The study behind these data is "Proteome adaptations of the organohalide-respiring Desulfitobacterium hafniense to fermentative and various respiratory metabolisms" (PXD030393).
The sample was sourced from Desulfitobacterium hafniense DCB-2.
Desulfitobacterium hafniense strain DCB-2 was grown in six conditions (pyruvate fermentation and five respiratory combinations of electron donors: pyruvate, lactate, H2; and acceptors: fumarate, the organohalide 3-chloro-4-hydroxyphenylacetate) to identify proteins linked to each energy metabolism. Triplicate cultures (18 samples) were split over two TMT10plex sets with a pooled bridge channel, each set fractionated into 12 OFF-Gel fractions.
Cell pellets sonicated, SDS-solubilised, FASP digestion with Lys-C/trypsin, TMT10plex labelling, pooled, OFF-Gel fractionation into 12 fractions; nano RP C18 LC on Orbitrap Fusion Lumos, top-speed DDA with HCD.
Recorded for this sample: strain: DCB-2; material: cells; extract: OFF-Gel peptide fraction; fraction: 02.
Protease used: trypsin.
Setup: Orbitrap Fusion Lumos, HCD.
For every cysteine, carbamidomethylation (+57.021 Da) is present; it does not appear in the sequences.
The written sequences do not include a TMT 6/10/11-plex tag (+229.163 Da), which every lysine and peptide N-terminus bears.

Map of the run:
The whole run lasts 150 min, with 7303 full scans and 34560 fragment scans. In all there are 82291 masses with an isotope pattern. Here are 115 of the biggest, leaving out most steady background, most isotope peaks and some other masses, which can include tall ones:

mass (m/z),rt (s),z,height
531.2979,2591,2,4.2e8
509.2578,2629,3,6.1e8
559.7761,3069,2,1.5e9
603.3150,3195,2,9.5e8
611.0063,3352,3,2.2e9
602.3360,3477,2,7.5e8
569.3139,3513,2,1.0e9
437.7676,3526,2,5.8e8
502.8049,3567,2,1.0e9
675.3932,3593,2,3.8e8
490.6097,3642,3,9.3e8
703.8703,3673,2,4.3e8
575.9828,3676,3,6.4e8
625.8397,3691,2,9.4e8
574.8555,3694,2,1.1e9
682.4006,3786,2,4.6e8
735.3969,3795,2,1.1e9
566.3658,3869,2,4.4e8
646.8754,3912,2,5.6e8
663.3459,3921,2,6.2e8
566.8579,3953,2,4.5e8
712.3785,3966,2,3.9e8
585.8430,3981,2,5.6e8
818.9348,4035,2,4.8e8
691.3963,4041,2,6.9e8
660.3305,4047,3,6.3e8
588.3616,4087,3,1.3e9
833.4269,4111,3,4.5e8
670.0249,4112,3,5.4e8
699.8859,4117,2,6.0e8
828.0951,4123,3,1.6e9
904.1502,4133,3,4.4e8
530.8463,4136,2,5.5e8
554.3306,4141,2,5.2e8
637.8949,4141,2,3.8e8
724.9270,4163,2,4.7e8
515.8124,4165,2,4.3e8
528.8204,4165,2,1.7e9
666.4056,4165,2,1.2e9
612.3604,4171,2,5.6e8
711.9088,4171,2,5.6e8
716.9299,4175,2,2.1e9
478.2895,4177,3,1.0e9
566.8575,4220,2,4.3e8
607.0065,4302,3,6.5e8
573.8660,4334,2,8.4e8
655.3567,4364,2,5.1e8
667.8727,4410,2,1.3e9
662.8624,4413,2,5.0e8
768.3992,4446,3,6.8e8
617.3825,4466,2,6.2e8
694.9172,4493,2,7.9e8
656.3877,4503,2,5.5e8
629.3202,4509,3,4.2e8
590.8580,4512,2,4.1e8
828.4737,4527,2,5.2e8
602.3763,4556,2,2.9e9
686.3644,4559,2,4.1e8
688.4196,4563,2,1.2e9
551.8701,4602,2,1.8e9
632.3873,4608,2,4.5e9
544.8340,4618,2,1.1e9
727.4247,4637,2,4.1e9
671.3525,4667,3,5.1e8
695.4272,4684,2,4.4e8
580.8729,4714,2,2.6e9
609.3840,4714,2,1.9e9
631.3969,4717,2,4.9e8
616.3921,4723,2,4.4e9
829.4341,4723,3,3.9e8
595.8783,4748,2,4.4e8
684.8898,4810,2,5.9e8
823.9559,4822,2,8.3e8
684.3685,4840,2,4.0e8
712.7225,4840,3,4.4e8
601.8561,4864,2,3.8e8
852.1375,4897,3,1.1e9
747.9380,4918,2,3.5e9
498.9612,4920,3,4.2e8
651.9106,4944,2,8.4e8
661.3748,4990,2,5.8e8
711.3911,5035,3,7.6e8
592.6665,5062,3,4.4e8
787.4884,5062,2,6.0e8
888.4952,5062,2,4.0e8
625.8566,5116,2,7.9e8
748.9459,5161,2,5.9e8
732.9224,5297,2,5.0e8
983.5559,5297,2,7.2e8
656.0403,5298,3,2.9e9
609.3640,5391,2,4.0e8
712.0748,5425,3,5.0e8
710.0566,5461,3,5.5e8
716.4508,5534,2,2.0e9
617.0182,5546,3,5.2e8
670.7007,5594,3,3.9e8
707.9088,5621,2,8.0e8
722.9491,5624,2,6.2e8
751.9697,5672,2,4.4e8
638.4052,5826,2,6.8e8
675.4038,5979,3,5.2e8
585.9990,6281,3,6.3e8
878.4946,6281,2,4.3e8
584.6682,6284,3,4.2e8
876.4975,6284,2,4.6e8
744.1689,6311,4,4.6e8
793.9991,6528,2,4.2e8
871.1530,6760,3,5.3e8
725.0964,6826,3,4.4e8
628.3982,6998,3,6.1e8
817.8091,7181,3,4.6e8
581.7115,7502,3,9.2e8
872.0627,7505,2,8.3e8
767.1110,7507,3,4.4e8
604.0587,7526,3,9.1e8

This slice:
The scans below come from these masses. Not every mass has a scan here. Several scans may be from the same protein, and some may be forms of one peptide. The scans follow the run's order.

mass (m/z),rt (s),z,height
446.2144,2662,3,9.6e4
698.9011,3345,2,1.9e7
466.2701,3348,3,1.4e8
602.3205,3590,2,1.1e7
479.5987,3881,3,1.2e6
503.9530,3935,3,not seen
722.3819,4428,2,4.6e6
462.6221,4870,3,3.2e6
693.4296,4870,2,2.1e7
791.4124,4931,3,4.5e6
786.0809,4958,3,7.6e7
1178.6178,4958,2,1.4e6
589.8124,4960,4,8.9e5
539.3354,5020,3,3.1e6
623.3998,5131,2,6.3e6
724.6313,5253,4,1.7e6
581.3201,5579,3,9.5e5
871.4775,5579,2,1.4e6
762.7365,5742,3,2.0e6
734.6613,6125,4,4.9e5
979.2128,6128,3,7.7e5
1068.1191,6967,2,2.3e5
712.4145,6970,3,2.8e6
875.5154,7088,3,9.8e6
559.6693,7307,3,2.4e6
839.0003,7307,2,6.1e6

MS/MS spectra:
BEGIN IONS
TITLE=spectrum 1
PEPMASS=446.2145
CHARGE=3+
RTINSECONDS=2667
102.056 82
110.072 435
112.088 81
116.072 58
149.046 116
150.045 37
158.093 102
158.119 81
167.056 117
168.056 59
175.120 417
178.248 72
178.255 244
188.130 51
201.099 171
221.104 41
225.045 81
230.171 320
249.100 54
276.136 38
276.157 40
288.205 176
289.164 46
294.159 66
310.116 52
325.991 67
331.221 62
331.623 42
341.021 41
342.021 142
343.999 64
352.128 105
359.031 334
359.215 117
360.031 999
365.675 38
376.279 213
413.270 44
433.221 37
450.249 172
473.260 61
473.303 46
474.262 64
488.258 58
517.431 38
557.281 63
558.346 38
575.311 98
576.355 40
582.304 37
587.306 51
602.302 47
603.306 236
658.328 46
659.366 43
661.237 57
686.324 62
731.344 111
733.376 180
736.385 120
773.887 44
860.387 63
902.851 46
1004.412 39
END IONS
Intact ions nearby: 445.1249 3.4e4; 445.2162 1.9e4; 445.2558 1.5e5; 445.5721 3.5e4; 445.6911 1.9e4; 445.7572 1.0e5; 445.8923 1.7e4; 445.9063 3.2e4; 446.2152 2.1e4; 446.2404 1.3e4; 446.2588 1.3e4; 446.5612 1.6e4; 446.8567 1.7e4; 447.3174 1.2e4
Matched peaks: -
Peptide candidates: not identified

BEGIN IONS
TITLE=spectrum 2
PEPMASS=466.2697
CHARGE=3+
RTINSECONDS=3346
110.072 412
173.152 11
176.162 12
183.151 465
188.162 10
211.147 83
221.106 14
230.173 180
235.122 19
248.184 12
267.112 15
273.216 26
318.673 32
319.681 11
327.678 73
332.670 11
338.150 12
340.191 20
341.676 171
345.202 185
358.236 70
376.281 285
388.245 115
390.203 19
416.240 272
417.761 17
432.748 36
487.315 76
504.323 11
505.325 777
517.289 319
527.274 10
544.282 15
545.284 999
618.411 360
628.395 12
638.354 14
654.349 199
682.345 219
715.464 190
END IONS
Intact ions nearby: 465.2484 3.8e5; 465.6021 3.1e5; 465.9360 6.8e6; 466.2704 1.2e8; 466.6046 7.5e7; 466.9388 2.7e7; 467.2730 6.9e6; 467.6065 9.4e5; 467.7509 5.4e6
Matched peaks: 376.281 (y1 +K) | 505.325 (y2 +E) | 618.411 (y3 +I) | 715.464 (y4 +P) | 358.236 (y4(2+)) | 345.202 (b1 +D) | 416.240 (b2 +A) | 545.284 (b3 +E) | 682.345 (b4 +H) | 341.676 (b4(2+)) | 390.203 (b5(2+) +P) | 487.315 (y2-18) | 417.761 (y5-18(2+)) | 527.274 (b3-18) | 332.670 (b4-18(2+)) | 388.245 (a2) | 517.289 (a3) | 654.349 (a4) | 183.151 (int(PI-28)) | 211.147 (int(PI)) | 235.122 (int(HP)) | 267.112 (int(EH)) | 338.150 (int(AEH)) | 340.191 (int(PIE)) | 110.072 (imm(H)) | 230.173 (cleaved tag)
Peptide candidates:
* DAEHPIEK - 0.99

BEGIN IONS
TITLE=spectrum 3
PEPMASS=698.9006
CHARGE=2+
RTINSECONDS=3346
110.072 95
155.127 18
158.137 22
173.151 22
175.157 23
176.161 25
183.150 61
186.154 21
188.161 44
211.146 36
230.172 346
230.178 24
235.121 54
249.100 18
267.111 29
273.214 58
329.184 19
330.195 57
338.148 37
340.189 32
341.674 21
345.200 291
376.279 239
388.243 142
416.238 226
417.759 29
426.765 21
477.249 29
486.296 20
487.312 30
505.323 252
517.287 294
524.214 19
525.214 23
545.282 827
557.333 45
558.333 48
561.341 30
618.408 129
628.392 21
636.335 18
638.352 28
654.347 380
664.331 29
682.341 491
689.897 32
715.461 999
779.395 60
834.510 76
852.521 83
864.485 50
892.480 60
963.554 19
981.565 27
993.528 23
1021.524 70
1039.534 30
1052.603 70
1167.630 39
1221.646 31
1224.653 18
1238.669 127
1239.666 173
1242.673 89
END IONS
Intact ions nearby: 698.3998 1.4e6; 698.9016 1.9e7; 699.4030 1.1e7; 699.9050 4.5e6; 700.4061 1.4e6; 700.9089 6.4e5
The same neutral mass as scan 2, in a different charge state and at about the same time. Shared peaks include scan 2's b2, b3, b4, b4(2+), y1, y2, y3 and y4.
Matched peaks: 376.279 (y1 +K) | 505.323 (y2 +E) | 618.408 (y3 +I) | 715.461 (y4 +P) | 852.521 (y5 +H) | 426.765 (y5(2+)) | 981.565 (y6 +E) | 1052.603 (y7 +A) | 345.200 (b1 +D) | 416.238 (b2 +A) | 545.282 (b3 +E) | 682.341 (b4 +H) | 341.674 (b4(2+)) | 779.395 (b5 +P) | 892.480 (b6 +I) | 1021.524 (b7 +E) | 487.312 (y2-18) | 834.510 (y5-18) | 417.759 (y5-18(2+)) | 963.554 (y6-18) | 664.331 (b4-18) | 388.243 (a2) | 517.287 (a3) | 654.347 (a4) | 864.485 (a6) | 993.528 (a7) | 689.897 (precursor-18(2+)) | 183.150 (int(PI-28)) | 211.146 (int(PI)) | 235.121 (int(HP)) | 249.100 (int(EH-18)) | 267.111 (int(EH)) | 338.148 (int(AEH)) | 340.189 (int(PIE)) | 477.249 (int(EHPI)) | 110.072 (imm(H)) | 230.172 (cleaved tag)
Peptide candidates:
* DAEHPIEK - 0.99

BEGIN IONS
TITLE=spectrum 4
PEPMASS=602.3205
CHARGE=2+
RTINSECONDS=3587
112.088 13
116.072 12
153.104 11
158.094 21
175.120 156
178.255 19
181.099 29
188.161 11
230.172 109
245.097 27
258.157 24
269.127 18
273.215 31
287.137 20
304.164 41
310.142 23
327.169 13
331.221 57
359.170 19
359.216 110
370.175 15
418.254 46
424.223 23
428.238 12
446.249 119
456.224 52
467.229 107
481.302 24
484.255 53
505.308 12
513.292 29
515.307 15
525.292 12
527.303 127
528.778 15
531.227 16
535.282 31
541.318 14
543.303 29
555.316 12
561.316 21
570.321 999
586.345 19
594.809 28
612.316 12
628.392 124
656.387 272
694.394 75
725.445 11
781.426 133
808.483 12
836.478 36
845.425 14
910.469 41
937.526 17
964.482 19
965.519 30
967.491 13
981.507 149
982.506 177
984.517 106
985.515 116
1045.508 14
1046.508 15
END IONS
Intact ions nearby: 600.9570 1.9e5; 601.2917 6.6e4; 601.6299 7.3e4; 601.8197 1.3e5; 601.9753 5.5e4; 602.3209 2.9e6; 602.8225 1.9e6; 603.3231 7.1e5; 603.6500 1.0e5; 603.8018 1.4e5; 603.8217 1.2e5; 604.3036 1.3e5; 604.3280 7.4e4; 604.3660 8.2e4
Matched peaks: 175.120 (y1 +R) | 304.164 (y2 +E) | 845.425 (y7) | 359.216 (b1 +E) | 446.249 (b2 +S) | 543.303 (b3 +P) | 656.387 (b4 +L) | 158.094 (y1-17) | 287.137 (y2-17) | 484.255 (y4-64) | 531.227 (y4-17) | 694.394 (y6-64) | 781.426 (y7-64) | 428.238 (b2-18) | 525.292 (b3-18) | 836.478 (b6-64) | 965.519 (b7-64) | 331.221 (a1) | 418.254 (a2) | 515.307 (a3) | 628.392 (a4) | 570.321 (precursor-64(2+)) | 112.088 (imm(R-17)) | 230.172 (cleaved tag)
Peptide candidates:
* ESPLPM(+15.99)ER - 0.80
* ESPLP(+15.99)MER - 0.20

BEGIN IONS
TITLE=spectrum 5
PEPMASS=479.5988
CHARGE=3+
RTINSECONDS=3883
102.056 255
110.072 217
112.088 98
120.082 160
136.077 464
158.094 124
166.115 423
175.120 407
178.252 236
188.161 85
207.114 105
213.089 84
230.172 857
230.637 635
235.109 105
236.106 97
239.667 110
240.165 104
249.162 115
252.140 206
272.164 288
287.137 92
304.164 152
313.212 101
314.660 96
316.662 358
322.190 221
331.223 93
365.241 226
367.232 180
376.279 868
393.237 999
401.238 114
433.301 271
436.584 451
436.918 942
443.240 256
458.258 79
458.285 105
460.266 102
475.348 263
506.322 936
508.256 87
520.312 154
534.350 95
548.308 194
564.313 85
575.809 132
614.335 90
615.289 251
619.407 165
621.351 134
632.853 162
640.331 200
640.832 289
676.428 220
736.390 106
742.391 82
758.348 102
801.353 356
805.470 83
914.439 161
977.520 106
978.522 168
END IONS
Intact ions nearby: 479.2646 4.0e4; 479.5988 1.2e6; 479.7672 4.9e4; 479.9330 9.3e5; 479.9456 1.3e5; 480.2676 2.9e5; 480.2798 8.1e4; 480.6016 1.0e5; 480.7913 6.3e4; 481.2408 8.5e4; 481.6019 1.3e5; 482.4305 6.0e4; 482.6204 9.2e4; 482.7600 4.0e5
Matched peaks: 304.164 (y2 +RE) | 460.266 (y3 +R) | 230.637 (y3(2+)) | 316.662 (y5(2+) +GD) | 393.237 (b1 +Y) | 506.322 (b2 +I) | 619.407 (b3 +L) | 676.428 (b4 +G) | 805.470 (b5 +E) | 977.520 (b7 +GD) | 287.137 (y2-17) | 443.240 (y3-17) | 615.289 (y5-17) | 801.353 (y7-17) | 914.439 (y8-17) | 365.241 (a1) | 102.056 (imm(E)) | 112.088 (imm(R-17)) | 136.077 (imm(Y)) | 230.172 (cleaved tag)
Peptide candidates:
* YILGEGDRRE - 0.99

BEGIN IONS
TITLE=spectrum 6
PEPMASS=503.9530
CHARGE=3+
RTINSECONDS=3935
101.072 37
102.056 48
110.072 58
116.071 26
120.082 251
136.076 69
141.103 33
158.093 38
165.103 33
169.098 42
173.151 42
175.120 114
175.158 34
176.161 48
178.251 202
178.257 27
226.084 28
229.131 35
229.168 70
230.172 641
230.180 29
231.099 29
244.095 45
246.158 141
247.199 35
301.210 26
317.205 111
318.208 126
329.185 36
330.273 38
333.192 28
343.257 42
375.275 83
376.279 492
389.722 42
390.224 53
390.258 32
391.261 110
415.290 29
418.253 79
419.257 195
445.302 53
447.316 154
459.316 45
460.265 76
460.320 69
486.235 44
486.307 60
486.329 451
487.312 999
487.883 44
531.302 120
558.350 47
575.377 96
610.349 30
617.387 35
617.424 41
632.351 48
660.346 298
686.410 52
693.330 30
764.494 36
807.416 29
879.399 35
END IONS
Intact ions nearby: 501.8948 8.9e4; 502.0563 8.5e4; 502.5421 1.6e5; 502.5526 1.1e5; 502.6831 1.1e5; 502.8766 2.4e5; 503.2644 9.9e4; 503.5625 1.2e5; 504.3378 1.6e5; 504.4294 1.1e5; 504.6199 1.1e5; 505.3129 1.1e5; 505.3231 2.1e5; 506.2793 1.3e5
Matched peaks: 376.279 (y1 +K) | 447.316 (y2 +A) | 575.377 (y3 +Q) | 460.265 (b2 +TE) | 531.302 (b3 +A) | 660.346 (b4 +E) | 807.416 (b5 +F) | 558.350 (y3-17) | 686.410 (y4-17) | 632.351 (a4) | 101.072 (imm(Q)) | 102.056 (imm(E)) | 120.082 (imm(F)) | 230.172 (cleaved tag)
Peptide candidates:
* TEAEFQQAK - 0.99

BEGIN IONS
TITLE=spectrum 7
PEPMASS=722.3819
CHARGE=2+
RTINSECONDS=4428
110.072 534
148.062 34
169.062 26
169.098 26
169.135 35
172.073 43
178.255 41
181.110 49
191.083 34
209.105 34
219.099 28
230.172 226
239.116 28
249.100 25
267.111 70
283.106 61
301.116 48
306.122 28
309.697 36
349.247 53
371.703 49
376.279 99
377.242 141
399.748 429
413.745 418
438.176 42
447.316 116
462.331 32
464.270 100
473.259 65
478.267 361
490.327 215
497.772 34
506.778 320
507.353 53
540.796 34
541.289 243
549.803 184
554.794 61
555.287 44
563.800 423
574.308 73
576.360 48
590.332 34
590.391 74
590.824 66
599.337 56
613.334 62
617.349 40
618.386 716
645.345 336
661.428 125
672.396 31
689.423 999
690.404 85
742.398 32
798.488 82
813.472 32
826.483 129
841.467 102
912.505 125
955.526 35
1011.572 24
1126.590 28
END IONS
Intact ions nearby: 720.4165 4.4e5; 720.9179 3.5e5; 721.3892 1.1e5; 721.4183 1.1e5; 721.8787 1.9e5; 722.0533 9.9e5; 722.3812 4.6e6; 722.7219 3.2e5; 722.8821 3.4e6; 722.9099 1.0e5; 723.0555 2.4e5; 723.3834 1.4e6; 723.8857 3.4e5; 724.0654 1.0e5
Matched peaks: 148.062 (y1 +E) | 219.099 (y2 +A) | 377.242 (b1 +F) | 490.327 (b2 +L) | 618.386 (b3 +Q) | 689.423 (b4 +A) | 826.483 (b5 +H) | 413.745 (b5(2+)) | 955.526 (b6 +E) | 478.267 (b6(2+)) | 506.778 (b7(2+) +G) | 1126.590 (b8 +N) | 563.800 (b8(2+)) | 613.334 (b9(2+) +V) | 672.396 (b4-17) | 497.772 (b7-18(2+)) | 554.794 (b8-18(2+)) | 555.287 (b8-17(2+)) | 349.247 (a1) | 462.331 (a2) | 590.391 (a3) | 661.428 (a4) | 798.488 (a5) | 172.073 (int(GN)) | 181.110 (int(AH-28)) | 209.105 (int(AH)) | 239.116 (int(HE-28)) | 249.100 (int(HE-18)) | 267.111 (int(HE)) | 283.106 (int(EGN-18)) | 301.116 (int(EGN)) | 438.176 (int(HEGN)) | 110.072 (imm(H)) | 230.172 (cleaved tag)
Peptide candidates:
* FLQAHEGNVAE - 0.99

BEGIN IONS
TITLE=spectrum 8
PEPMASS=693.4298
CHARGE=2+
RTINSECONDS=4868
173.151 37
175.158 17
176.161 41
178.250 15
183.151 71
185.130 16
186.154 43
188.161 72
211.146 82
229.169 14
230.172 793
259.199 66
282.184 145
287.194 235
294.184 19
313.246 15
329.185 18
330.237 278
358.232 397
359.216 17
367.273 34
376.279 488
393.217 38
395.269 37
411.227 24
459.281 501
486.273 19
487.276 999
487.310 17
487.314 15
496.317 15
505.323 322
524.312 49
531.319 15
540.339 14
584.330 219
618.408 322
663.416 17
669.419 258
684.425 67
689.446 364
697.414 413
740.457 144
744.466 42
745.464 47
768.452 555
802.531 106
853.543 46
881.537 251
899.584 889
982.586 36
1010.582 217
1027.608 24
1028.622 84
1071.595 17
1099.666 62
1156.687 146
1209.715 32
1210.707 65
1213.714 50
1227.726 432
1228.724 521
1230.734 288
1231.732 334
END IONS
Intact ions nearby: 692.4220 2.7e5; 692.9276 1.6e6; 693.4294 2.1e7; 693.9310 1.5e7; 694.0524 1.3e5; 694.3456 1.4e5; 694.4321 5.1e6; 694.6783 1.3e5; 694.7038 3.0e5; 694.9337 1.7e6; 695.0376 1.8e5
Matched peaks: 376.279 (y1 +K) | 505.323 (y2 +E) | 618.408 (y3 +L) | 689.446 (y4 +A) | 802.531 (y5 +L) | 899.584 (y6 +P) | 1028.622 (y7 +E) | 1099.666 (y8 +A) | 287.194 (b1 +G) | 358.232 (b2 +A) | 487.276 (b3 +E) | 584.330 (b4 +P) | 697.414 (b5 +L) | 768.452 (b6 +A) | 881.537 (b7 +L) | 1010.582 (b8 +E) | 487.310 (y2-18) | 259.199 (a1) | 330.237 (a2) | 459.281 (a3) | 669.419 (a5) | 740.457 (a6) | 853.543 (a7) | 982.586 (a8) | 684.425 (precursor-18(2+)) | 183.151 (int(PL-28)) | 185.130 (int(LA)) | 211.146 (int(PL)) | 282.184 (int(PLA)) | 395.269 (int(PLAL)) | 411.227 (int(AEPL)) | 524.312 (int(PLALE)) | 230.172 (cleaved tag)
Peptide candidates:
* GAEPLALEK - 0.99

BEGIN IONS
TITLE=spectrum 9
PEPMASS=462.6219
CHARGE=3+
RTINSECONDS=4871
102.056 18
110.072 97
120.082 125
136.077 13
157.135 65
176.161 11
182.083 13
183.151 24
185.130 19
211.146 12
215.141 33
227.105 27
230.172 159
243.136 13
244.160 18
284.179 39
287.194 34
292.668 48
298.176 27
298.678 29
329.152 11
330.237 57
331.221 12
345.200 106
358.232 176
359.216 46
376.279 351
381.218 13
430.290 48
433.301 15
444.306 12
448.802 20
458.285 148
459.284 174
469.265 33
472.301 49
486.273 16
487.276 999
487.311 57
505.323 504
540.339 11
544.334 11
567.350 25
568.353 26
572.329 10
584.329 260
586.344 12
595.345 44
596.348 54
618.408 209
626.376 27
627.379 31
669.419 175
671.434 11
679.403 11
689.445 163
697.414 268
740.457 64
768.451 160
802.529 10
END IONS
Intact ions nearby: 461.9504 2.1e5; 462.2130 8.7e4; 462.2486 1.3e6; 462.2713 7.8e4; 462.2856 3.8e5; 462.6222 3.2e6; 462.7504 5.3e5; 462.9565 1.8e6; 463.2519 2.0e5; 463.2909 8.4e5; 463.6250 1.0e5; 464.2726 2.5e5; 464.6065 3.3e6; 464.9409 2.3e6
Same neutral mass as scan 8, at another charge and at about the same time. Recurring here: scan 8's b4, b5, b6, y1, y2, y3, y4 and y5.
Matched peaks: 376.279 (y1 +K) | 505.323 (y2 +E) | 618.408 (y3 +L) | 689.445 (y4 +A) | 802.529 (y5 +L) | 287.194 (b1 +G) | 358.232 (b2 +A) | 487.276 (b3 +E) | 584.329 (b4 +P) | 697.414 (b5 +L) | 768.451 (b6 +A) | 487.311 (y2-18) | 244.160 (y2-18(2+)) | 671.434 (y4-18) | 469.265 (b3-18) | 679.403 (b5-18) | 330.237 (a2) | 459.284 (a3) | 669.419 (a5) | 740.457 (a6) | 157.135 (int(LA-28)) | 183.151 (int(PL-28)) | 185.130 (int(LA)) | 211.146 (int(PL)) | 215.141 (int(LE-28)) | 227.105 (int(EP)) | 243.136 (int(LE)) | 102.056 (imm(E)) | 230.172 (cleaved tag)
Peptide candidates:
* GAEPLALEK - 0.99

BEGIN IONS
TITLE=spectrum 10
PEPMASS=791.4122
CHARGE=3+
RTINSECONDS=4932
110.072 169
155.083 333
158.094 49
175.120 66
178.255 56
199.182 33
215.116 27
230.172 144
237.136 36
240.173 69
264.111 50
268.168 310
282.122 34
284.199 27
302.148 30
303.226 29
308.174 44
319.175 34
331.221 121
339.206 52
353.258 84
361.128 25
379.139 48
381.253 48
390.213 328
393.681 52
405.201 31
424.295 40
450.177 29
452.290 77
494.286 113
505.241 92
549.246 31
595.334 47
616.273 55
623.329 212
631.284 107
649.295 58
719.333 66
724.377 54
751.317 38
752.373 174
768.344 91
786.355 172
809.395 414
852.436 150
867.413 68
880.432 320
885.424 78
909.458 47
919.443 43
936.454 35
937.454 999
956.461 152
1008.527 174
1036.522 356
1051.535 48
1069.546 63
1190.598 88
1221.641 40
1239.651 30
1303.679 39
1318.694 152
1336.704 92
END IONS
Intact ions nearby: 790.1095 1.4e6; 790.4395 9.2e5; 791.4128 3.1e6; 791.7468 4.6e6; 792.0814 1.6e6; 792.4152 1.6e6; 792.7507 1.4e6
Matched peaks: 175.120 (y1 +R) | 319.175 (y3 +SG) | 390.213 (y4 +A) | 505.241 (y5 +D) | 786.355 (y7 +H(+15.99)Q) | 393.681 (y7(2+)) | 885.424 (y8 +V) | 956.461 (y9 +A) | 1069.546 (y10 +I) | 1239.651 (y12 +GL) | 1336.704 (y13 +P) | 331.221 (b1 +T) | 494.286 (b2 +Y) | 623.329 (b3 +E) | 752.373 (b4 +E) | 809.395 (b5 +G) | 880.432 (b6 +A) | 937.454 (b7 +G) | 1036.522 (b8 +V) | 1190.598 (b10 +PG) | 1303.679 (b11 +L) | 158.094 (y1-17) | 215.116 (y2-17) | 302.148 (y3-17) | 616.273 (y6-17) | 768.344 (y7-18) | 867.413 (y8-18) | 1051.535 (y10-18) | 1221.641 (y12-18) | 1318.694 (y13-18) | 919.443 (b7-18) | 303.226 (a1) | 595.334 (a3) | 724.377 (a4) | 852.436 (a6) | 909.458 (a7) | 1008.527 (a8) | 155.083 (int(PG)) | 268.168 (int(PGL)) | 282.122 (int(H(+15.99)Q)) | 284.199 (int(GLI)) | 381.253 (int(PGLI)) | 452.290 (int(PGLIA)) | 110.072 (imm(H)) | 230.172 (cleaved tag)
Peptide candidates:
* TYEEGAGVPGLIAVH(+15.99)QDASGR - 0.50
* anything else - 0.50

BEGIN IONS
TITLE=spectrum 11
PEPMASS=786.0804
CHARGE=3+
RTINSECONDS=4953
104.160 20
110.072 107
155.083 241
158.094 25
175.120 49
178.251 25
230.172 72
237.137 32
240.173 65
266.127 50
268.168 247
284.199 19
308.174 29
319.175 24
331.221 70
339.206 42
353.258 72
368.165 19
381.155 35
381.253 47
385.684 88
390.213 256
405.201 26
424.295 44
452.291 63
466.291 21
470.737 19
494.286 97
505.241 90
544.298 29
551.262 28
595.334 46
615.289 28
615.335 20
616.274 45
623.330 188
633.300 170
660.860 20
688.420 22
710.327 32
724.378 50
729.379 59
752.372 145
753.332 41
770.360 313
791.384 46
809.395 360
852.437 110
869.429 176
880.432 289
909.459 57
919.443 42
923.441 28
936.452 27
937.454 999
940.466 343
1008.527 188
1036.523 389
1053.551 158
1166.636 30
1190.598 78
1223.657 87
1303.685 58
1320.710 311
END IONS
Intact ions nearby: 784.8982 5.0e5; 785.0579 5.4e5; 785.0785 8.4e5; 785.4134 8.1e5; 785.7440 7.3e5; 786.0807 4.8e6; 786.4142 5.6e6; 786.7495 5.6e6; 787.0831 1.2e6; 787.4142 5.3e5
Matched peaks: 175.120 (y1 +R) | 319.175 (y3 +SG) | 390.213 (y4 +A) | 505.241 (y5 +D) | 633.300 (y6 +Q) | 770.360 (y7 +H) | 385.684 (y7(2+)) | 869.429 (y8 +V) | 940.466 (y9 +A) | 470.737 (y9(2+)) | 1053.551 (y10 +I) | 1166.636 (y11 +L) | 1223.657 (y12 +G) | 1320.710 (y13 +P) | 660.860 (y13(2+)) | 331.221 (b1 +T) | 494.286 (b2 +Y) | 623.330 (b3 +E) | 752.372 (b4 +E) | 809.395 (b5 +G) | 880.432 (b6 +A) | 937.454 (b7 +G) | 1036.523 (b8 +V) | 1190.598 (b10 +PG) | 1303.685 (b11 +L) | 158.094 (y1-17) | 615.289 (y6-18) | 616.274 (y6-17) | 753.332 (y7-17) | 923.441 (y9-17) | 791.384 (b5-18) | 919.443 (b7-18) | 466.291 (a2) | 595.334 (a3) | 724.378 (a4) | 852.437 (a6) | 909.459 (a7) | 1008.527 (a8) | 155.083 (int(PG)) | 237.137 (int(VH)) | 266.127 (int(HQ)) | 268.168 (int(PGL)) | 284.199 (int(GLI)) | 308.174 (int(AVH)) | 381.155 (int(HQD)) | 381.253 (int(PGLI)) | 452.291 (int(PGLIA)) | 110.072 (imm(H)) | 230.172 (cleaved tag)
Peptide candidates:
* TYEEGAGVPGLIAVHQDASGR - 0.99

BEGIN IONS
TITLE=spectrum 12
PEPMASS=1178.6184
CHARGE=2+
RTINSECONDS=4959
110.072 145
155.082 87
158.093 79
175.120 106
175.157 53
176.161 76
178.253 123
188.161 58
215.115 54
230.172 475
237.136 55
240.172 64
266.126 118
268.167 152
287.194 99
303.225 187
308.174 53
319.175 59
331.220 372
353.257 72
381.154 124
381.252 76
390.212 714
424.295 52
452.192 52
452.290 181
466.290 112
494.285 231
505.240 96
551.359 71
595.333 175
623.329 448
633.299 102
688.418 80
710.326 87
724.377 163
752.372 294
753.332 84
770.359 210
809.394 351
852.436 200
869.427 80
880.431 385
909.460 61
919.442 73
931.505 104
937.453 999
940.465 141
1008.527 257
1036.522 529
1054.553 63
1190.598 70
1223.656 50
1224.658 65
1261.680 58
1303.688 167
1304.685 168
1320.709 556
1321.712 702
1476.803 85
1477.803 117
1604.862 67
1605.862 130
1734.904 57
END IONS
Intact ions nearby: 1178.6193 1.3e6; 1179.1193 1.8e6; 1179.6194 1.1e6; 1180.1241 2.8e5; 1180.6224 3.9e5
Same neutral mass as scan 11, at another charge and at about the same time. Recurring here: scan 11's y4, y5, y6, y7, y8, y9, y12 and y13.
Matched peaks: 175.120 (y1 +R) | 319.175 (y3 +SG) | 390.212 (y4 +A) | 505.240 (y5 +D) | 633.299 (y6 +Q) | 770.359 (y7 +H) | 869.427 (y8 +V) | 940.465 (y9 +A) | 1223.656 (y12 +GLI) | 1320.709 (y13 +P) | 1476.803 (y15 +GV) | 1604.862 (y17 +GA) | 331.220 (b1 +T) | 494.285 (b2 +Y) | 623.329 (b3 +E) | 752.372 (b4 +E) | 809.394 (b5 +G) | 880.431 (b6 +A) | 937.453 (b7 +G) | 1036.522 (b8 +V) | 1190.598 (b10 +PG) | 1303.688 (b11 +L) | 158.093 (y1-17) | 215.115 (y2-17) | 753.332 (y7-17) | 919.442 (b7-18) | 303.225 (a1) | 466.290 (a2) | 595.333 (a3) | 724.377 (a4) | 852.436 (a6) | 909.460 (a7) | 1008.527 (a8) | 155.082 (int(PG)) | 237.136 (int(VH)) | 266.126 (int(HQ)) | 268.167 (int(PGL)) | 308.174 (int(AVH)) | 381.154 (int(HQD)) | 381.252 (int(PGLI)) | 452.192 (int(HQDA)) | 452.290 (int(PGLIA)) | 551.359 (int(PGLIAV)) | 110.072 (imm(H)) | 230.172 (cleaved tag) | 1224.658 (y12 iso1) | 1304.685 (b11 iso1) | 1321.712 (y13 iso1) | 1477.803 (y15 iso1)
Peptide candidates:
* TYEEGAGVPGLIAVHQDASGR - 0.99

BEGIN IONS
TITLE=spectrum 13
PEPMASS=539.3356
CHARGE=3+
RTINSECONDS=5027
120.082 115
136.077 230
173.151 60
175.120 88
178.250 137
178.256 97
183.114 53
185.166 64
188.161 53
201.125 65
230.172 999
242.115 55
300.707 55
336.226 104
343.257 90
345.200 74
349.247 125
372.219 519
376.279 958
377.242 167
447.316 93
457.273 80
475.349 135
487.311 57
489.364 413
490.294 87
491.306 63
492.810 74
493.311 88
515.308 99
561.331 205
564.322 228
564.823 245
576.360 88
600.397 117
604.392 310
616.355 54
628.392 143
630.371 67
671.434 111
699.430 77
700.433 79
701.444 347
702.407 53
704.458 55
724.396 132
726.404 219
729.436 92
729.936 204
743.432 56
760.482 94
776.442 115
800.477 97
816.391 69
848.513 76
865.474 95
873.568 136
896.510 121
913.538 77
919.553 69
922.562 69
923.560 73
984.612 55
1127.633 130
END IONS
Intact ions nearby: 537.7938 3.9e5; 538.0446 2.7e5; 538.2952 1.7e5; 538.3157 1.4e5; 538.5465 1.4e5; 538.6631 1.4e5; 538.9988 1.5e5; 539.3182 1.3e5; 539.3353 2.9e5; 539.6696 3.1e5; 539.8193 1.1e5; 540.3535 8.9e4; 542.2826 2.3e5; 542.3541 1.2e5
Matched peaks: 376.279 (y1 +K) | 489.364 (y2 +L) | 604.392 (y3 +D) | 760.482 (y5 +GV) | 873.568 (y6 +L) | 343.257 (b1 +I) | 743.432 (b4 +RED) | 372.219 (b4(2+)) | 913.538 (b6 +LG) | 457.273 (b6(2+)) | 1127.633 (b8 +VD) | 564.322 (b8(2+)) | 726.404 (b4-17) | 896.510 (b6-17) | 230.172 (cleaved tag) | 564.823 (b8(2+) iso1)
Peptide candidates:
* IREDLGVDLK - 0.99

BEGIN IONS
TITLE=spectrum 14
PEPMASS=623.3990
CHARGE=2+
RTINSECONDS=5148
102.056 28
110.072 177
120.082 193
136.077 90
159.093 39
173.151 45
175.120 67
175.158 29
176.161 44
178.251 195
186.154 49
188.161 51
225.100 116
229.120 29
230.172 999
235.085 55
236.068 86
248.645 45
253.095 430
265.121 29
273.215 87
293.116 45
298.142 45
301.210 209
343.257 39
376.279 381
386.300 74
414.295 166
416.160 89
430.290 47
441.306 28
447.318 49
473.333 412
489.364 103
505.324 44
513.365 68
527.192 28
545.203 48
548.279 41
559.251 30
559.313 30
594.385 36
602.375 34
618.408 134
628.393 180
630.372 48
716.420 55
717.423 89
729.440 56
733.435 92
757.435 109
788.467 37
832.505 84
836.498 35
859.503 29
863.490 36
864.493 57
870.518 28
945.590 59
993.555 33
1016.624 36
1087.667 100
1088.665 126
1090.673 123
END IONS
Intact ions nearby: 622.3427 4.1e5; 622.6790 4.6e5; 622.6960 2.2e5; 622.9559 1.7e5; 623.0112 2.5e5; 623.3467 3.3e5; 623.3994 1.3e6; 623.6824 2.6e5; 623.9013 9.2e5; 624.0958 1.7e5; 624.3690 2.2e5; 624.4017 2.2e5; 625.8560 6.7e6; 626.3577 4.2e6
Matched peaks: 376.279 (y1 +K) | 489.364 (y2 +L) | 618.408 (y3 +E) | 733.435 (y4 +D) | 513.365 (b3 +GLL) | 628.393 (b4 +D) | 757.435 (b5 +E) | 870.518 (b6 +L) | 729.440 (a5) | 102.056 (imm(E)) | 230.172 (cleaved tag)
Peptide candidates:
* GLLDELK - 0.90

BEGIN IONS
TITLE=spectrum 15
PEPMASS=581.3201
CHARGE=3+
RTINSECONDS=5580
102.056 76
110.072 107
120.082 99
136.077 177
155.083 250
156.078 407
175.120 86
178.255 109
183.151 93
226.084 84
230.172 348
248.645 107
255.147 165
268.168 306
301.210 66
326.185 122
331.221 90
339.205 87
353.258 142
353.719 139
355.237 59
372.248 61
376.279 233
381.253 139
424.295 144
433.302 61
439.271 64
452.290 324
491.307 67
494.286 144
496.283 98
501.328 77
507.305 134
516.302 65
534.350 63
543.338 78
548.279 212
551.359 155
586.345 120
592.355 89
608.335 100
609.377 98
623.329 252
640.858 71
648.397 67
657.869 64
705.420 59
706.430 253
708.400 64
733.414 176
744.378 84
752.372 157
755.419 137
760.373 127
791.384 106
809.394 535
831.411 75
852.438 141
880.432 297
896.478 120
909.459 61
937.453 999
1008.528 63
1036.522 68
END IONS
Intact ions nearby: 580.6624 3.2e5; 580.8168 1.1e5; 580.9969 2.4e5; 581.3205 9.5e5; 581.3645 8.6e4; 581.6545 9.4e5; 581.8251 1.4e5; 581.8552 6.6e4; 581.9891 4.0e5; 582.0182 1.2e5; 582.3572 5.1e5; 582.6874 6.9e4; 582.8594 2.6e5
Compared with scan 11, the neutral mass is about 614.28 Da lighter. Shared peaks include scan 11's b1, b2, b3, b4, b5, b6, b7 and b8. Shifted by that mass: that scan's y7 to 156.078 (y1 here), y8 to 255.147 (y2 here), y9 to 326.185 (y3 here), y10 to 439.271 (y4 here), y12 to 609.377 (y6 here).
Matched peaks: 156.078 (y1 +H) | 255.147 (y2 +V) | 326.185 (y3 +A) | 439.271 (y4 +I) | 609.377 (y6 +GL) | 706.430 (y7 +P) | 353.719 (y7(2+)) | 331.221 (b1 +T) | 494.286 (b2 +Y) | 623.329 (b3 +E) | 752.372 (b4 +E) | 809.394 (b5 +G) | 880.432 (b6 +A) | 937.453 (b7 +G) | 1036.522 (b8 +V) | 791.384 (b5-18) | 852.438 (a6) | 909.459 (a7) | 1008.528 (a8) | 155.083 (int(PG)) | 268.168 (int(PGL)) | 355.237 (int(GLIA)) | 381.253 (int(PGLI)) | 452.290 (int(PGLIA)) | 551.359 (int(PGLIAV)) | 102.056 (imm(E)) | 110.072 (imm(H)) | 136.077 (imm(Y)) | 230.172 (cleaved tag)
Peptide candidates:
* TYEEGAGVPGLIAVH - 0.99

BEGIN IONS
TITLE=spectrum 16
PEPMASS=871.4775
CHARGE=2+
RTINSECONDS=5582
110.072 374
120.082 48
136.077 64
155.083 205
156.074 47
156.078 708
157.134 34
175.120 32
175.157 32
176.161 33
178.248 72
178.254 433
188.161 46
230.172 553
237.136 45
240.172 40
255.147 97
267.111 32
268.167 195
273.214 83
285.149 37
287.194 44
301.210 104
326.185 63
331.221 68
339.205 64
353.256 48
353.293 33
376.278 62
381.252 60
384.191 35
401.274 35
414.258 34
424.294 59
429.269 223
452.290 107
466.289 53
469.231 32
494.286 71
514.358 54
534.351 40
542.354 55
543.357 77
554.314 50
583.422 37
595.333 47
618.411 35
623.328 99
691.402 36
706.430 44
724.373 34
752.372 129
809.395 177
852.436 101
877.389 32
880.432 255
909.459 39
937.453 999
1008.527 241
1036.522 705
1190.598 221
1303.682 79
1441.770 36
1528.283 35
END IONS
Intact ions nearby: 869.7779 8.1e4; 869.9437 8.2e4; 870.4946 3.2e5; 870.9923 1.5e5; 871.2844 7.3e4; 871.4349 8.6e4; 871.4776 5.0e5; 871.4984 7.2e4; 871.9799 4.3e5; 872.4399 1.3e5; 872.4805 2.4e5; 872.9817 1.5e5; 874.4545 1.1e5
Same neutral mass as scan 15, in a different charge state and at about the same time. Shared peaks include that scan's b5, b6, b7, b8, y1, y2, y3 and y7.
Matched peaks: 156.078 (y1 +H) | 255.147 (y2 +V) | 326.185 (y3 +A) | 706.430 (y7) | 331.221 (b1 +T) | 494.286 (b2 +Y) | 623.328 (b3 +E) | 752.372 (b4 +E) | 809.395 (b5 +G) | 880.432 (b6 +A) | 937.453 (b7 +G) | 1036.522 (b8 +V) | 1190.598 (b10 +PG) | 1303.682 (b11 +L) | 237.136 (y2-18) | 466.289 (a2) | 595.333 (a3) | 724.373 (a4) | 852.436 (a6) | 909.459 (a7) | 1008.527 (a8) | 155.083 (int(PG)) | 268.167 (int(PGL)) | 381.252 (int(PGLI)) | 452.290 (int(PGLIA)) | 110.072 (imm(H)) | 136.077 (imm(Y)) | 230.172 (cleaved tag)
Peptide candidates:
* TYEEGAGVPGLIAVH - 0.99

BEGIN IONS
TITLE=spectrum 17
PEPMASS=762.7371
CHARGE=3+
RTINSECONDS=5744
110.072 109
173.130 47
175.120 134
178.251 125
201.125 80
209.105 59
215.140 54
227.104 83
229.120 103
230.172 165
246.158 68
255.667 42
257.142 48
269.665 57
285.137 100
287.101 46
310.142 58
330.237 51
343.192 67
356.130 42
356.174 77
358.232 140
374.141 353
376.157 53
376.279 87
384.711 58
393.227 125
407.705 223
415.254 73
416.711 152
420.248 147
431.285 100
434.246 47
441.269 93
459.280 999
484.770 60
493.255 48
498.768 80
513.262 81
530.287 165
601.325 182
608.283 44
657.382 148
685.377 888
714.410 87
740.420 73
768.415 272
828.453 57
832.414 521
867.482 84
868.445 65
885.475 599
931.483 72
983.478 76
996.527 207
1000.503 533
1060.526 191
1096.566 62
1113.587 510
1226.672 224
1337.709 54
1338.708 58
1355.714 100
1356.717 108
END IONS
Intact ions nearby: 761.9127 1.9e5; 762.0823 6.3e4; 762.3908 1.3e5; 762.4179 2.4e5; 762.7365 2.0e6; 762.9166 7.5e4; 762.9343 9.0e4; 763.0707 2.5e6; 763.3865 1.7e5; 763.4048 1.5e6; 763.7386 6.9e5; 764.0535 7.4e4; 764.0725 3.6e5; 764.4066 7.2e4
Matched peaks: 175.120 (y1 +R) | 246.158 (y2 +A) | 393.227 (y3 +F) | 530.287 (y4 +H) | 601.325 (y5 +A) | 714.410 (y6 +L) | 828.453 (y7 +N) | 885.475 (y8 +G) | 1000.503 (y9 +D) | 1113.587 (y10 +L) | 1226.672 (y11 +I) | 1355.714 (y12 +E) | 358.232 (b2 +GA) | 459.280 (b3 +T) | 685.377 (b5 +PE) | 832.414 (b6 +M(+15.99)) | 931.483 (b7 +V) | 1060.526 (b8 +E) | 513.262 (y4-17) | 868.445 (y8-17) | 983.478 (y9-17) | 1096.566 (y10-17) | 1337.709 (y12-18) | 441.269 (b3-18) | 768.415 (b6-64) | 867.482 (b7-64) | 996.527 (b8-64) | 330.237 (a2) | 431.285 (a3) | 657.382 (a5) | 201.125 (int(VE-28)) | 209.105 (int(AH)) | 227.104 (int(PE)) | 229.120 (int(VE)) | 257.142 (int(HF-28)) | 285.137 (int(HF)) | 287.101 (int(DGN)) | 356.130 (int(PEM(+15.99)-18)) | 356.174 (int(AHF)) | 374.141 (int(PEM(+15.99))) | 376.157 (int(EM(+15.99)V)) | 110.072 (imm(H)) | 230.172 (cleaved tag) | 1338.708 (y12-18 iso1) | 1356.717 (y12 iso1)
Peptide candidates:
* GATPEM(+15.99)VEILDGNLAHFAR - 0.99

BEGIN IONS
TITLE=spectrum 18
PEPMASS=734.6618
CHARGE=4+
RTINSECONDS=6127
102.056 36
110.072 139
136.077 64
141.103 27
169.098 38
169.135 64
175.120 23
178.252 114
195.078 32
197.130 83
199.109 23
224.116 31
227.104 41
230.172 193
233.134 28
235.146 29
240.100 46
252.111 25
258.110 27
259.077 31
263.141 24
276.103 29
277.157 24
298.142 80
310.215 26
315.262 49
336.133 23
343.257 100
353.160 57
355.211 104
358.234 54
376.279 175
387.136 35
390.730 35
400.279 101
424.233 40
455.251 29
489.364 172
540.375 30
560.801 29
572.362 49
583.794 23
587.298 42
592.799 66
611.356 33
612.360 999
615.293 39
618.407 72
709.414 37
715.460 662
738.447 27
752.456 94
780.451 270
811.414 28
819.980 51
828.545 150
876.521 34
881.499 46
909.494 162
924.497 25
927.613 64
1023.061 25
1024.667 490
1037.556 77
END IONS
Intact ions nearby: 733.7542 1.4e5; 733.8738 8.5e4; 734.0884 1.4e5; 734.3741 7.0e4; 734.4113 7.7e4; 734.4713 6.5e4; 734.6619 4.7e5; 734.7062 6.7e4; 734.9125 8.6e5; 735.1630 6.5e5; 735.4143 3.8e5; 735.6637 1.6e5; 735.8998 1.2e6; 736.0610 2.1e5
Matched peaks: 376.279 (y1 +K) | 489.364 (y2 +L) | 618.407 (y3 +E) | 715.460 (y4 +P) | 358.234 (y4(2+)) | 828.545 (y5 +L) | 927.613 (y6 +V) | 1024.667 (y7 +P) | 738.447 (y11(2+)) | 819.980 (y12(2+) +Y) | 876.521 (y13(2+) +L) | 343.257 (b1 +I) | 400.279 (b2 +G) | 612.360 (b4 +PD) | 709.414 (b5 +P) | 780.451 (b6 +A) | 909.494 (b7 +E) | 1037.556 (b8 +Q) | 572.362 (y8-18(2+)) | 315.262 (a1) | 752.456 (a6) | 881.499 (a7) | 141.103 (int(PA-28)) | 169.098 (int(PA)) | 169.135 (int(PV-28)) | 197.130 (int(PV)) | 199.109 (int(PE-28)) | 224.116 (int(NH-28)) | 227.104 (int(PE)) | 235.146 (int(YV-28)) | 240.100 (int(EQ-18)) | 252.111 (int(NH)) | 258.110 (int(EQ)) | 263.141 (int(YV)) | 276.103 (int(QM(+15.99))) | 277.157 (int(LY)) | 298.142 (int(PAE)) | 310.215 (int(PVL)) | 353.160 (int(TNH)) | 102.056 (imm(E)) | 110.072 (imm(H)) | 136.077 (imm(Y)) | 230.172 (cleaved tag)
Peptide candidates:
* IGPDPAEQM(+15.99)LYVTNHPVLPELK - 0.99

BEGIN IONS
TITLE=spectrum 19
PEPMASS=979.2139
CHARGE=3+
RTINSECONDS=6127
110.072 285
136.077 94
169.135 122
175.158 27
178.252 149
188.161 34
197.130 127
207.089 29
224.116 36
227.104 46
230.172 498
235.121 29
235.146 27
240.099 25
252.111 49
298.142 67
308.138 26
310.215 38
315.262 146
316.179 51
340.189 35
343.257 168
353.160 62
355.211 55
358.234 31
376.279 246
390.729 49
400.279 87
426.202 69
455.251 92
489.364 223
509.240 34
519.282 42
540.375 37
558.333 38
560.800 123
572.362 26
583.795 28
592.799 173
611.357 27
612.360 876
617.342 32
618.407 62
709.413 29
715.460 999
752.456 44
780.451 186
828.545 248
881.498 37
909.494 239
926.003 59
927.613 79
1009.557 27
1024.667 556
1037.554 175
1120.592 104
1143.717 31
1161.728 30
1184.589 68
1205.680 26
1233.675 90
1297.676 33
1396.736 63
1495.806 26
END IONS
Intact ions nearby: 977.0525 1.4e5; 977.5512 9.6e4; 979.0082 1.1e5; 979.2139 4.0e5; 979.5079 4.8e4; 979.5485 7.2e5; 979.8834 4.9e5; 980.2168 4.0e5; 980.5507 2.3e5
The same neutral mass as scan 18, at another charge and at about the same time. Recurring here: scan 18's y1, y2, y3, y4, y4(2+), y5, y6 and y7.
Matched peaks: 376.279 (y1 +K) | 489.364 (y2 +L) | 618.407 (y3 +E) | 715.460 (y4 +P) | 358.234 (y4(2+)) | 828.545 (y5 +L) | 927.613 (y6 +V) | 1024.667 (y7 +P) | 1161.728 (y8 +H) | 343.257 (b1 +I) | 400.279 (b2 +G) | 612.360 (b4 +PD) | 709.413 (b5 +P) | 780.451 (b6 +A) | 909.494 (b7 +E) | 1037.554 (b8 +Q) | 1184.589 (b9 +M(+15.99)) | 1297.676 (b10 +L) | 1143.717 (y8-18) | 572.362 (y8-18(2+)) | 1120.592 (b9-64) | 1233.675 (b10-64) | 1396.736 (b11-64) | 1495.806 (b12-64) | 315.262 (a1) | 752.456 (a6) | 881.498 (a7) | 1009.557 (a8) | 169.135 (int(PV-28)) | 197.130 (int(PV)) | 224.116 (int(NH-28)) | 227.104 (int(PE)) | 235.121 (int(HP)) | 252.111 (int(NH)) | 298.142 (int(PAE)) | 310.215 (int(PVL)) | 340.189 (int(LPE)) | 353.160 (int(TNH)) | 426.202 (int(PAEQ)) | 110.072 (imm(H)) | 136.077 (imm(Y)) | 230.172 (cleaved tag)
Peptide candidates:
* IGPDPAEQM(+15.99)LYVTNHPVLPELK - 0.99

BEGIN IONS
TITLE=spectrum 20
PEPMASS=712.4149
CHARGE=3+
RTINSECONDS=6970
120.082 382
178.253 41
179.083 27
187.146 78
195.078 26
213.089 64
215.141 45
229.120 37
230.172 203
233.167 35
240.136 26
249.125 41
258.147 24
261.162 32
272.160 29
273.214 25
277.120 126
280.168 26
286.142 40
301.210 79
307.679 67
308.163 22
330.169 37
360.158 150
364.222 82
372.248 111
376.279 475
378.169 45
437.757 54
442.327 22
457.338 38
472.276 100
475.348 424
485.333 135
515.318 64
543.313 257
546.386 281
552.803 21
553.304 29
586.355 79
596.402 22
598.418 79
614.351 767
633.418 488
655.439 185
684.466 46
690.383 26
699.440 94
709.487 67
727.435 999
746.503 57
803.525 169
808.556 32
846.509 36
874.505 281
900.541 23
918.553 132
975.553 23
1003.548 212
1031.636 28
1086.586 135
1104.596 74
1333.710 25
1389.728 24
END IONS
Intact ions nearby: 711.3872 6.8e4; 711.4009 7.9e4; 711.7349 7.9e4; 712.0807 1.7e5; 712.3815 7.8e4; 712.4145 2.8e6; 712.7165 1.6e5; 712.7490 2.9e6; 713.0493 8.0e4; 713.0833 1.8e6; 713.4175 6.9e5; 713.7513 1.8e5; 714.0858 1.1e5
Matched peaks: 376.279 (y1 +K) | 475.348 (y2 +V) | 546.386 (y3 +A) | 633.418 (y4 +S) | 746.503 (y5 +L) | 803.525 (y6 +G) | 918.553 (y7 +D) | 1031.636 (y8 +L) | 301.210 (b1 +A) | 472.276 (b3 +GN) | 543.313 (b4 +A) | 614.351 (b5 +A) | 727.435 (b6 +L) | 874.505 (b7 +F) | 1003.548 (b8 +E) | 1104.596 (b9 +T) | 1389.728 (b12 +LDG) | 457.338 (y2-18) | 900.541 (y7-18) | 1086.586 (b9-18) | 273.214 (a1) | 515.318 (a4) | 586.355 (a5) | 699.440 (a6) | 846.509 (a7) | 975.553 (a8) | 187.146 (int(TL-28)) | 215.141 (int(TL)) | 229.120 (int(LD)) | 233.167 (int(LF-28)) | 240.136 (int(GLS-18)) | 249.125 (int(FE-28)) | 258.147 (int(GLS)) | 261.162 (int(LF)) | 272.160 (int(LSA)) | 277.120 (int(FE)) | 286.142 (int(LDG)) | 330.169 (int(TLD)) | 360.158 (int(FET-18)) | 378.169 (int(FET)) | 120.082 (imm(F)) | 230.172 (cleaved tag)
Peptide candidates:
* AGNAALFETLDGLSAVK - 0.99

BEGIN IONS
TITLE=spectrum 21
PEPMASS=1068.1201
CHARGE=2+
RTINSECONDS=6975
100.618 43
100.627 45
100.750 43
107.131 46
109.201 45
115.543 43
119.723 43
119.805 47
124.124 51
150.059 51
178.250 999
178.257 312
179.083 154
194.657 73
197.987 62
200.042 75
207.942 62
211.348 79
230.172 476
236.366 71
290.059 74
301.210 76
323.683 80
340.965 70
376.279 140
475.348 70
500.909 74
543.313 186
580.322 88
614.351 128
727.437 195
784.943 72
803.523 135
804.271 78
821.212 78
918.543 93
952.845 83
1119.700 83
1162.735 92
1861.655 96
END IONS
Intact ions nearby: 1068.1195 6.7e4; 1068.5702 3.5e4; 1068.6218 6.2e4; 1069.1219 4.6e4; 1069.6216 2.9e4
The same neutral mass as scan 20, at another charge and at about the same time. Shared peaks include that scan's b1, b4, b5, b6, y1, y2 and y6.
Matched peaks: 376.279 (y1 +K) | 475.348 (y2 +V) | 803.523 (y6) | 301.210 (b1 +A) | 543.313 (b4 +GNA) | 614.351 (b5 +A) | 727.437 (b6 +L) | 230.172 (cleaved tag)
Peptide candidates:
* AGNAALFETLDGLSAVK - 0.99

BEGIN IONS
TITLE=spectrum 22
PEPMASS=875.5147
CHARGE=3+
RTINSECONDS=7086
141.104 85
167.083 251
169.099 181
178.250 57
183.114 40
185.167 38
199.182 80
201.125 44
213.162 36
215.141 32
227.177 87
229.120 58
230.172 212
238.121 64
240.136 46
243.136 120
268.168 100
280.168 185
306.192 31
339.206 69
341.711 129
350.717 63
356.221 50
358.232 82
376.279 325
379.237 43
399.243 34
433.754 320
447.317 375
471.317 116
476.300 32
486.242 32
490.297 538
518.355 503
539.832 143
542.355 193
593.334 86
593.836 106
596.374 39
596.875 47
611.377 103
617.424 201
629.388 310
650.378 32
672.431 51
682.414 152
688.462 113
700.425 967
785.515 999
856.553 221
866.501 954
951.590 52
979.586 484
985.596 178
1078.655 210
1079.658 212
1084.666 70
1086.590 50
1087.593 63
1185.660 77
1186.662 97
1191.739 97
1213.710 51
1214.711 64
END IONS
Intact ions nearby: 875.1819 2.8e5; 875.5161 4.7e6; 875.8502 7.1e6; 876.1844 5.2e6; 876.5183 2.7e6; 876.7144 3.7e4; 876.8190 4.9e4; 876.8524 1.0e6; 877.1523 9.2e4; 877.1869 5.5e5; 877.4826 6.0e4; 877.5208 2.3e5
Matched peaks: -
Peptide candidates: unknown

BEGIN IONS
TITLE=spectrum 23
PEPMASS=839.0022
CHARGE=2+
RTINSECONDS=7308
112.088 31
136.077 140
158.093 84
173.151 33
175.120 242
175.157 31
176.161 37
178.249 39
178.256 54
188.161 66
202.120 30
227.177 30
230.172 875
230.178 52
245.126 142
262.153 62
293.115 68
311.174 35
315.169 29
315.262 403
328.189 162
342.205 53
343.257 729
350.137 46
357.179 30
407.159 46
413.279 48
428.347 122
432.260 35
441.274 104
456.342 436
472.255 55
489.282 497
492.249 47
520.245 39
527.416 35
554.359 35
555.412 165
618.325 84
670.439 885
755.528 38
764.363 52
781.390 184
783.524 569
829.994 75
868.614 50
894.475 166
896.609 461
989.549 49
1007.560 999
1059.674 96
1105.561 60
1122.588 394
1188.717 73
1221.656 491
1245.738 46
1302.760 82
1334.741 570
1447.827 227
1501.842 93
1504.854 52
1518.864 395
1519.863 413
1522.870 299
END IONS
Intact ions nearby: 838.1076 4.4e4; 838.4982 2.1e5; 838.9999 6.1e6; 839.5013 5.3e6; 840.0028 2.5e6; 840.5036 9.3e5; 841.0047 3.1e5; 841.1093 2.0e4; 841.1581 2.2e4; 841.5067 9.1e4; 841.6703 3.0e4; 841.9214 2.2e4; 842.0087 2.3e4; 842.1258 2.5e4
Matched peaks: 175.120 (y1 +R) | 262.153 (y2 +S) | 432.260 (y4 +GI) | 489.282 (y5 +G) | 618.325 (y6 +E) | 781.390 (y7 +Y) | 894.475 (y8 +I) | 1007.560 (y9 +L) | 1122.588 (y10 +D) | 1221.656 (y11 +V) | 1334.741 (y12 +I) | 343.257 (b1 +L) | 456.342 (b2 +I) | 555.412 (b3 +V) | 670.439 (b4 +D) | 783.524 (b5 +L) | 896.609 (b6 +I) | 1059.674 (b7 +Y) | 1188.717 (b8 +E) | 1245.738 (b9 +G) | 1302.760 (b10 +G) | 158.093 (y1-17) | 245.126 (y2-17) | 472.255 (y5-17) | 764.363 (y7-17) | 989.549 (y9-18) | 1105.561 (y10-17) | 315.262 (a1) | 428.347 (a2) | 527.416 (a3) | 755.528 (a5) | 868.614 (a6) | 829.994 (precursor-18(2+)) | 227.177 (int(LI)) | 293.115 (int(YE)) | 315.169 (int(GGIS)) | 328.189 (int(IVD)) | 342.205 (int(DLI)) | 350.137 (int(YEG)) | 357.179 (int(EGGI)) | 407.159 (int(YEGG)) | 441.274 (int(IVDL)) | 112.088 (imm(R-17)) | 136.077 (imm(Y)) | 230.172 (cleaved tag)
Peptide candidates:
* LIVDLIYEGGISR - 0.99

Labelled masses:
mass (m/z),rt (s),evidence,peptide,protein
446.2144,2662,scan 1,no label,-
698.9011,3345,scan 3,DAEHPIEK,ilvC
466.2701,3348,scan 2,DAEHPIEK,ilvC
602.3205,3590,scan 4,ESPLPM(+15.99)ER (site uncertain),Flagellar biosynthesis protein FlhF (B8FTQ0)
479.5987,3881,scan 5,YILGEGDRRE,Flagellar biosynthesis protein FlhF (B8FTQ0)
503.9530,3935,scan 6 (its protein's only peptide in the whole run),TEAEFQQAK,Circadian input-output histidine kinase CikA (B8FWP4) (rests on one peptide)
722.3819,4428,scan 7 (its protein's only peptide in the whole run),FLQAHEGNVAE,Cobalamin B12-binding domain protein (B8FZI0) (rests on one peptide)
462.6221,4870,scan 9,GAEPLALEK,Flagellar biosynthesis protein FlhF (B8FTQ0)
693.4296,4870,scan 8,GAEPLALEK,Flagellar biosynthesis protein FlhF (B8FTQ0)
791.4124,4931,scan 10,TYEEGAGVPGLIAVH(+15.99)QDASGR (uncertain),"ilvC, if the peptide is right"
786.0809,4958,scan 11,TYEEGAGVPGLIAVHQDASGR,ilvC
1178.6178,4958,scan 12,TYEEGAGVPGLIAVHQDASGR,ilvC
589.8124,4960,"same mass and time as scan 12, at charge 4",TYEEGAGVPGLIAVHQDASGR,ilvC
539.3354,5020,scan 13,IREDLGVDLK,Glycerate kinase (B8G2F9)
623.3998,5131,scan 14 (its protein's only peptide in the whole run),GLLDELK,"Transcriptional regulator, MarR family (B8FRY3) (rests on one peptide)"
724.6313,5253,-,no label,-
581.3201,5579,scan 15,TYEEGAGVPGLIAVH,ilvC
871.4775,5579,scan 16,TYEEGAGVPGLIAVH,ilvC
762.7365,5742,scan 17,GATPEM(+15.99)VEILDGNLAHFAR,Glycerate kinase (B8G2F9)
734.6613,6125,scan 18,IGPDPAEQM(+15.99)LYVTNHPVLPELK,Peptidase C45 acyl-coenzyme A:6-aminopenicillanic acid acyl-transferase (B8FSY1)
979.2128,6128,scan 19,IGPDPAEQM(+15.99)LYVTNHPVLPELK,Peptidase C45 acyl-coenzyme A:6-aminopenicillanic acid acyl-transferase (B8FSY1)
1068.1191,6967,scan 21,AGNAALFETLDGLSAVK,Peptidase C45 acyl-coenzyme A:6-aminopenicillanic acid acyl-transferase (B8FSY1)
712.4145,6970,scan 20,AGNAALFETLDGLSAVK,Peptidase C45 acyl-coenzyme A:6-aminopenicillanic acid acyl-transferase (B8FSY1)
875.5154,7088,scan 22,no label,-
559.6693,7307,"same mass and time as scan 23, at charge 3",LIVDLIYEGGISR,ilvC
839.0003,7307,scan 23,LIVDLIYEGGISR,ilvC

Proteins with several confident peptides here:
- Scans 2, 3, 11, 12, 15, 16 and 23: 4 peptides of Ketol-acid reductoisomerase (NADP(+)) (ilvC, B8FU98). These scans cover residues 140-160, 234-246 and 309-316 of its 333 residues. Scan 10 may belong here too.
- Scans 4, 5, 8 and 9: 3 peptides of Flagellar biosynthesis protein FlhF (Dhaf_4133, B8FTQ0). These scans cover residues 80-87, 95-103 and 403-412 of its 412 residues.
- Scans 13 and 17: 2 peptides of Glycerate kinase (Dhaf_3291, B8G2F9). These scans cover residues 212-230 and 232-241 of its 380 residues.
- Scans 18, 19, 20 and 21: 2 peptides of Peptidase C45 acyl-coenzyme A:6-aminopenicillanic acid acyl-transferase (Dhaf_3984, B8FSY1). These scans cover residues 219-235 and 237-258 of its 372 residues.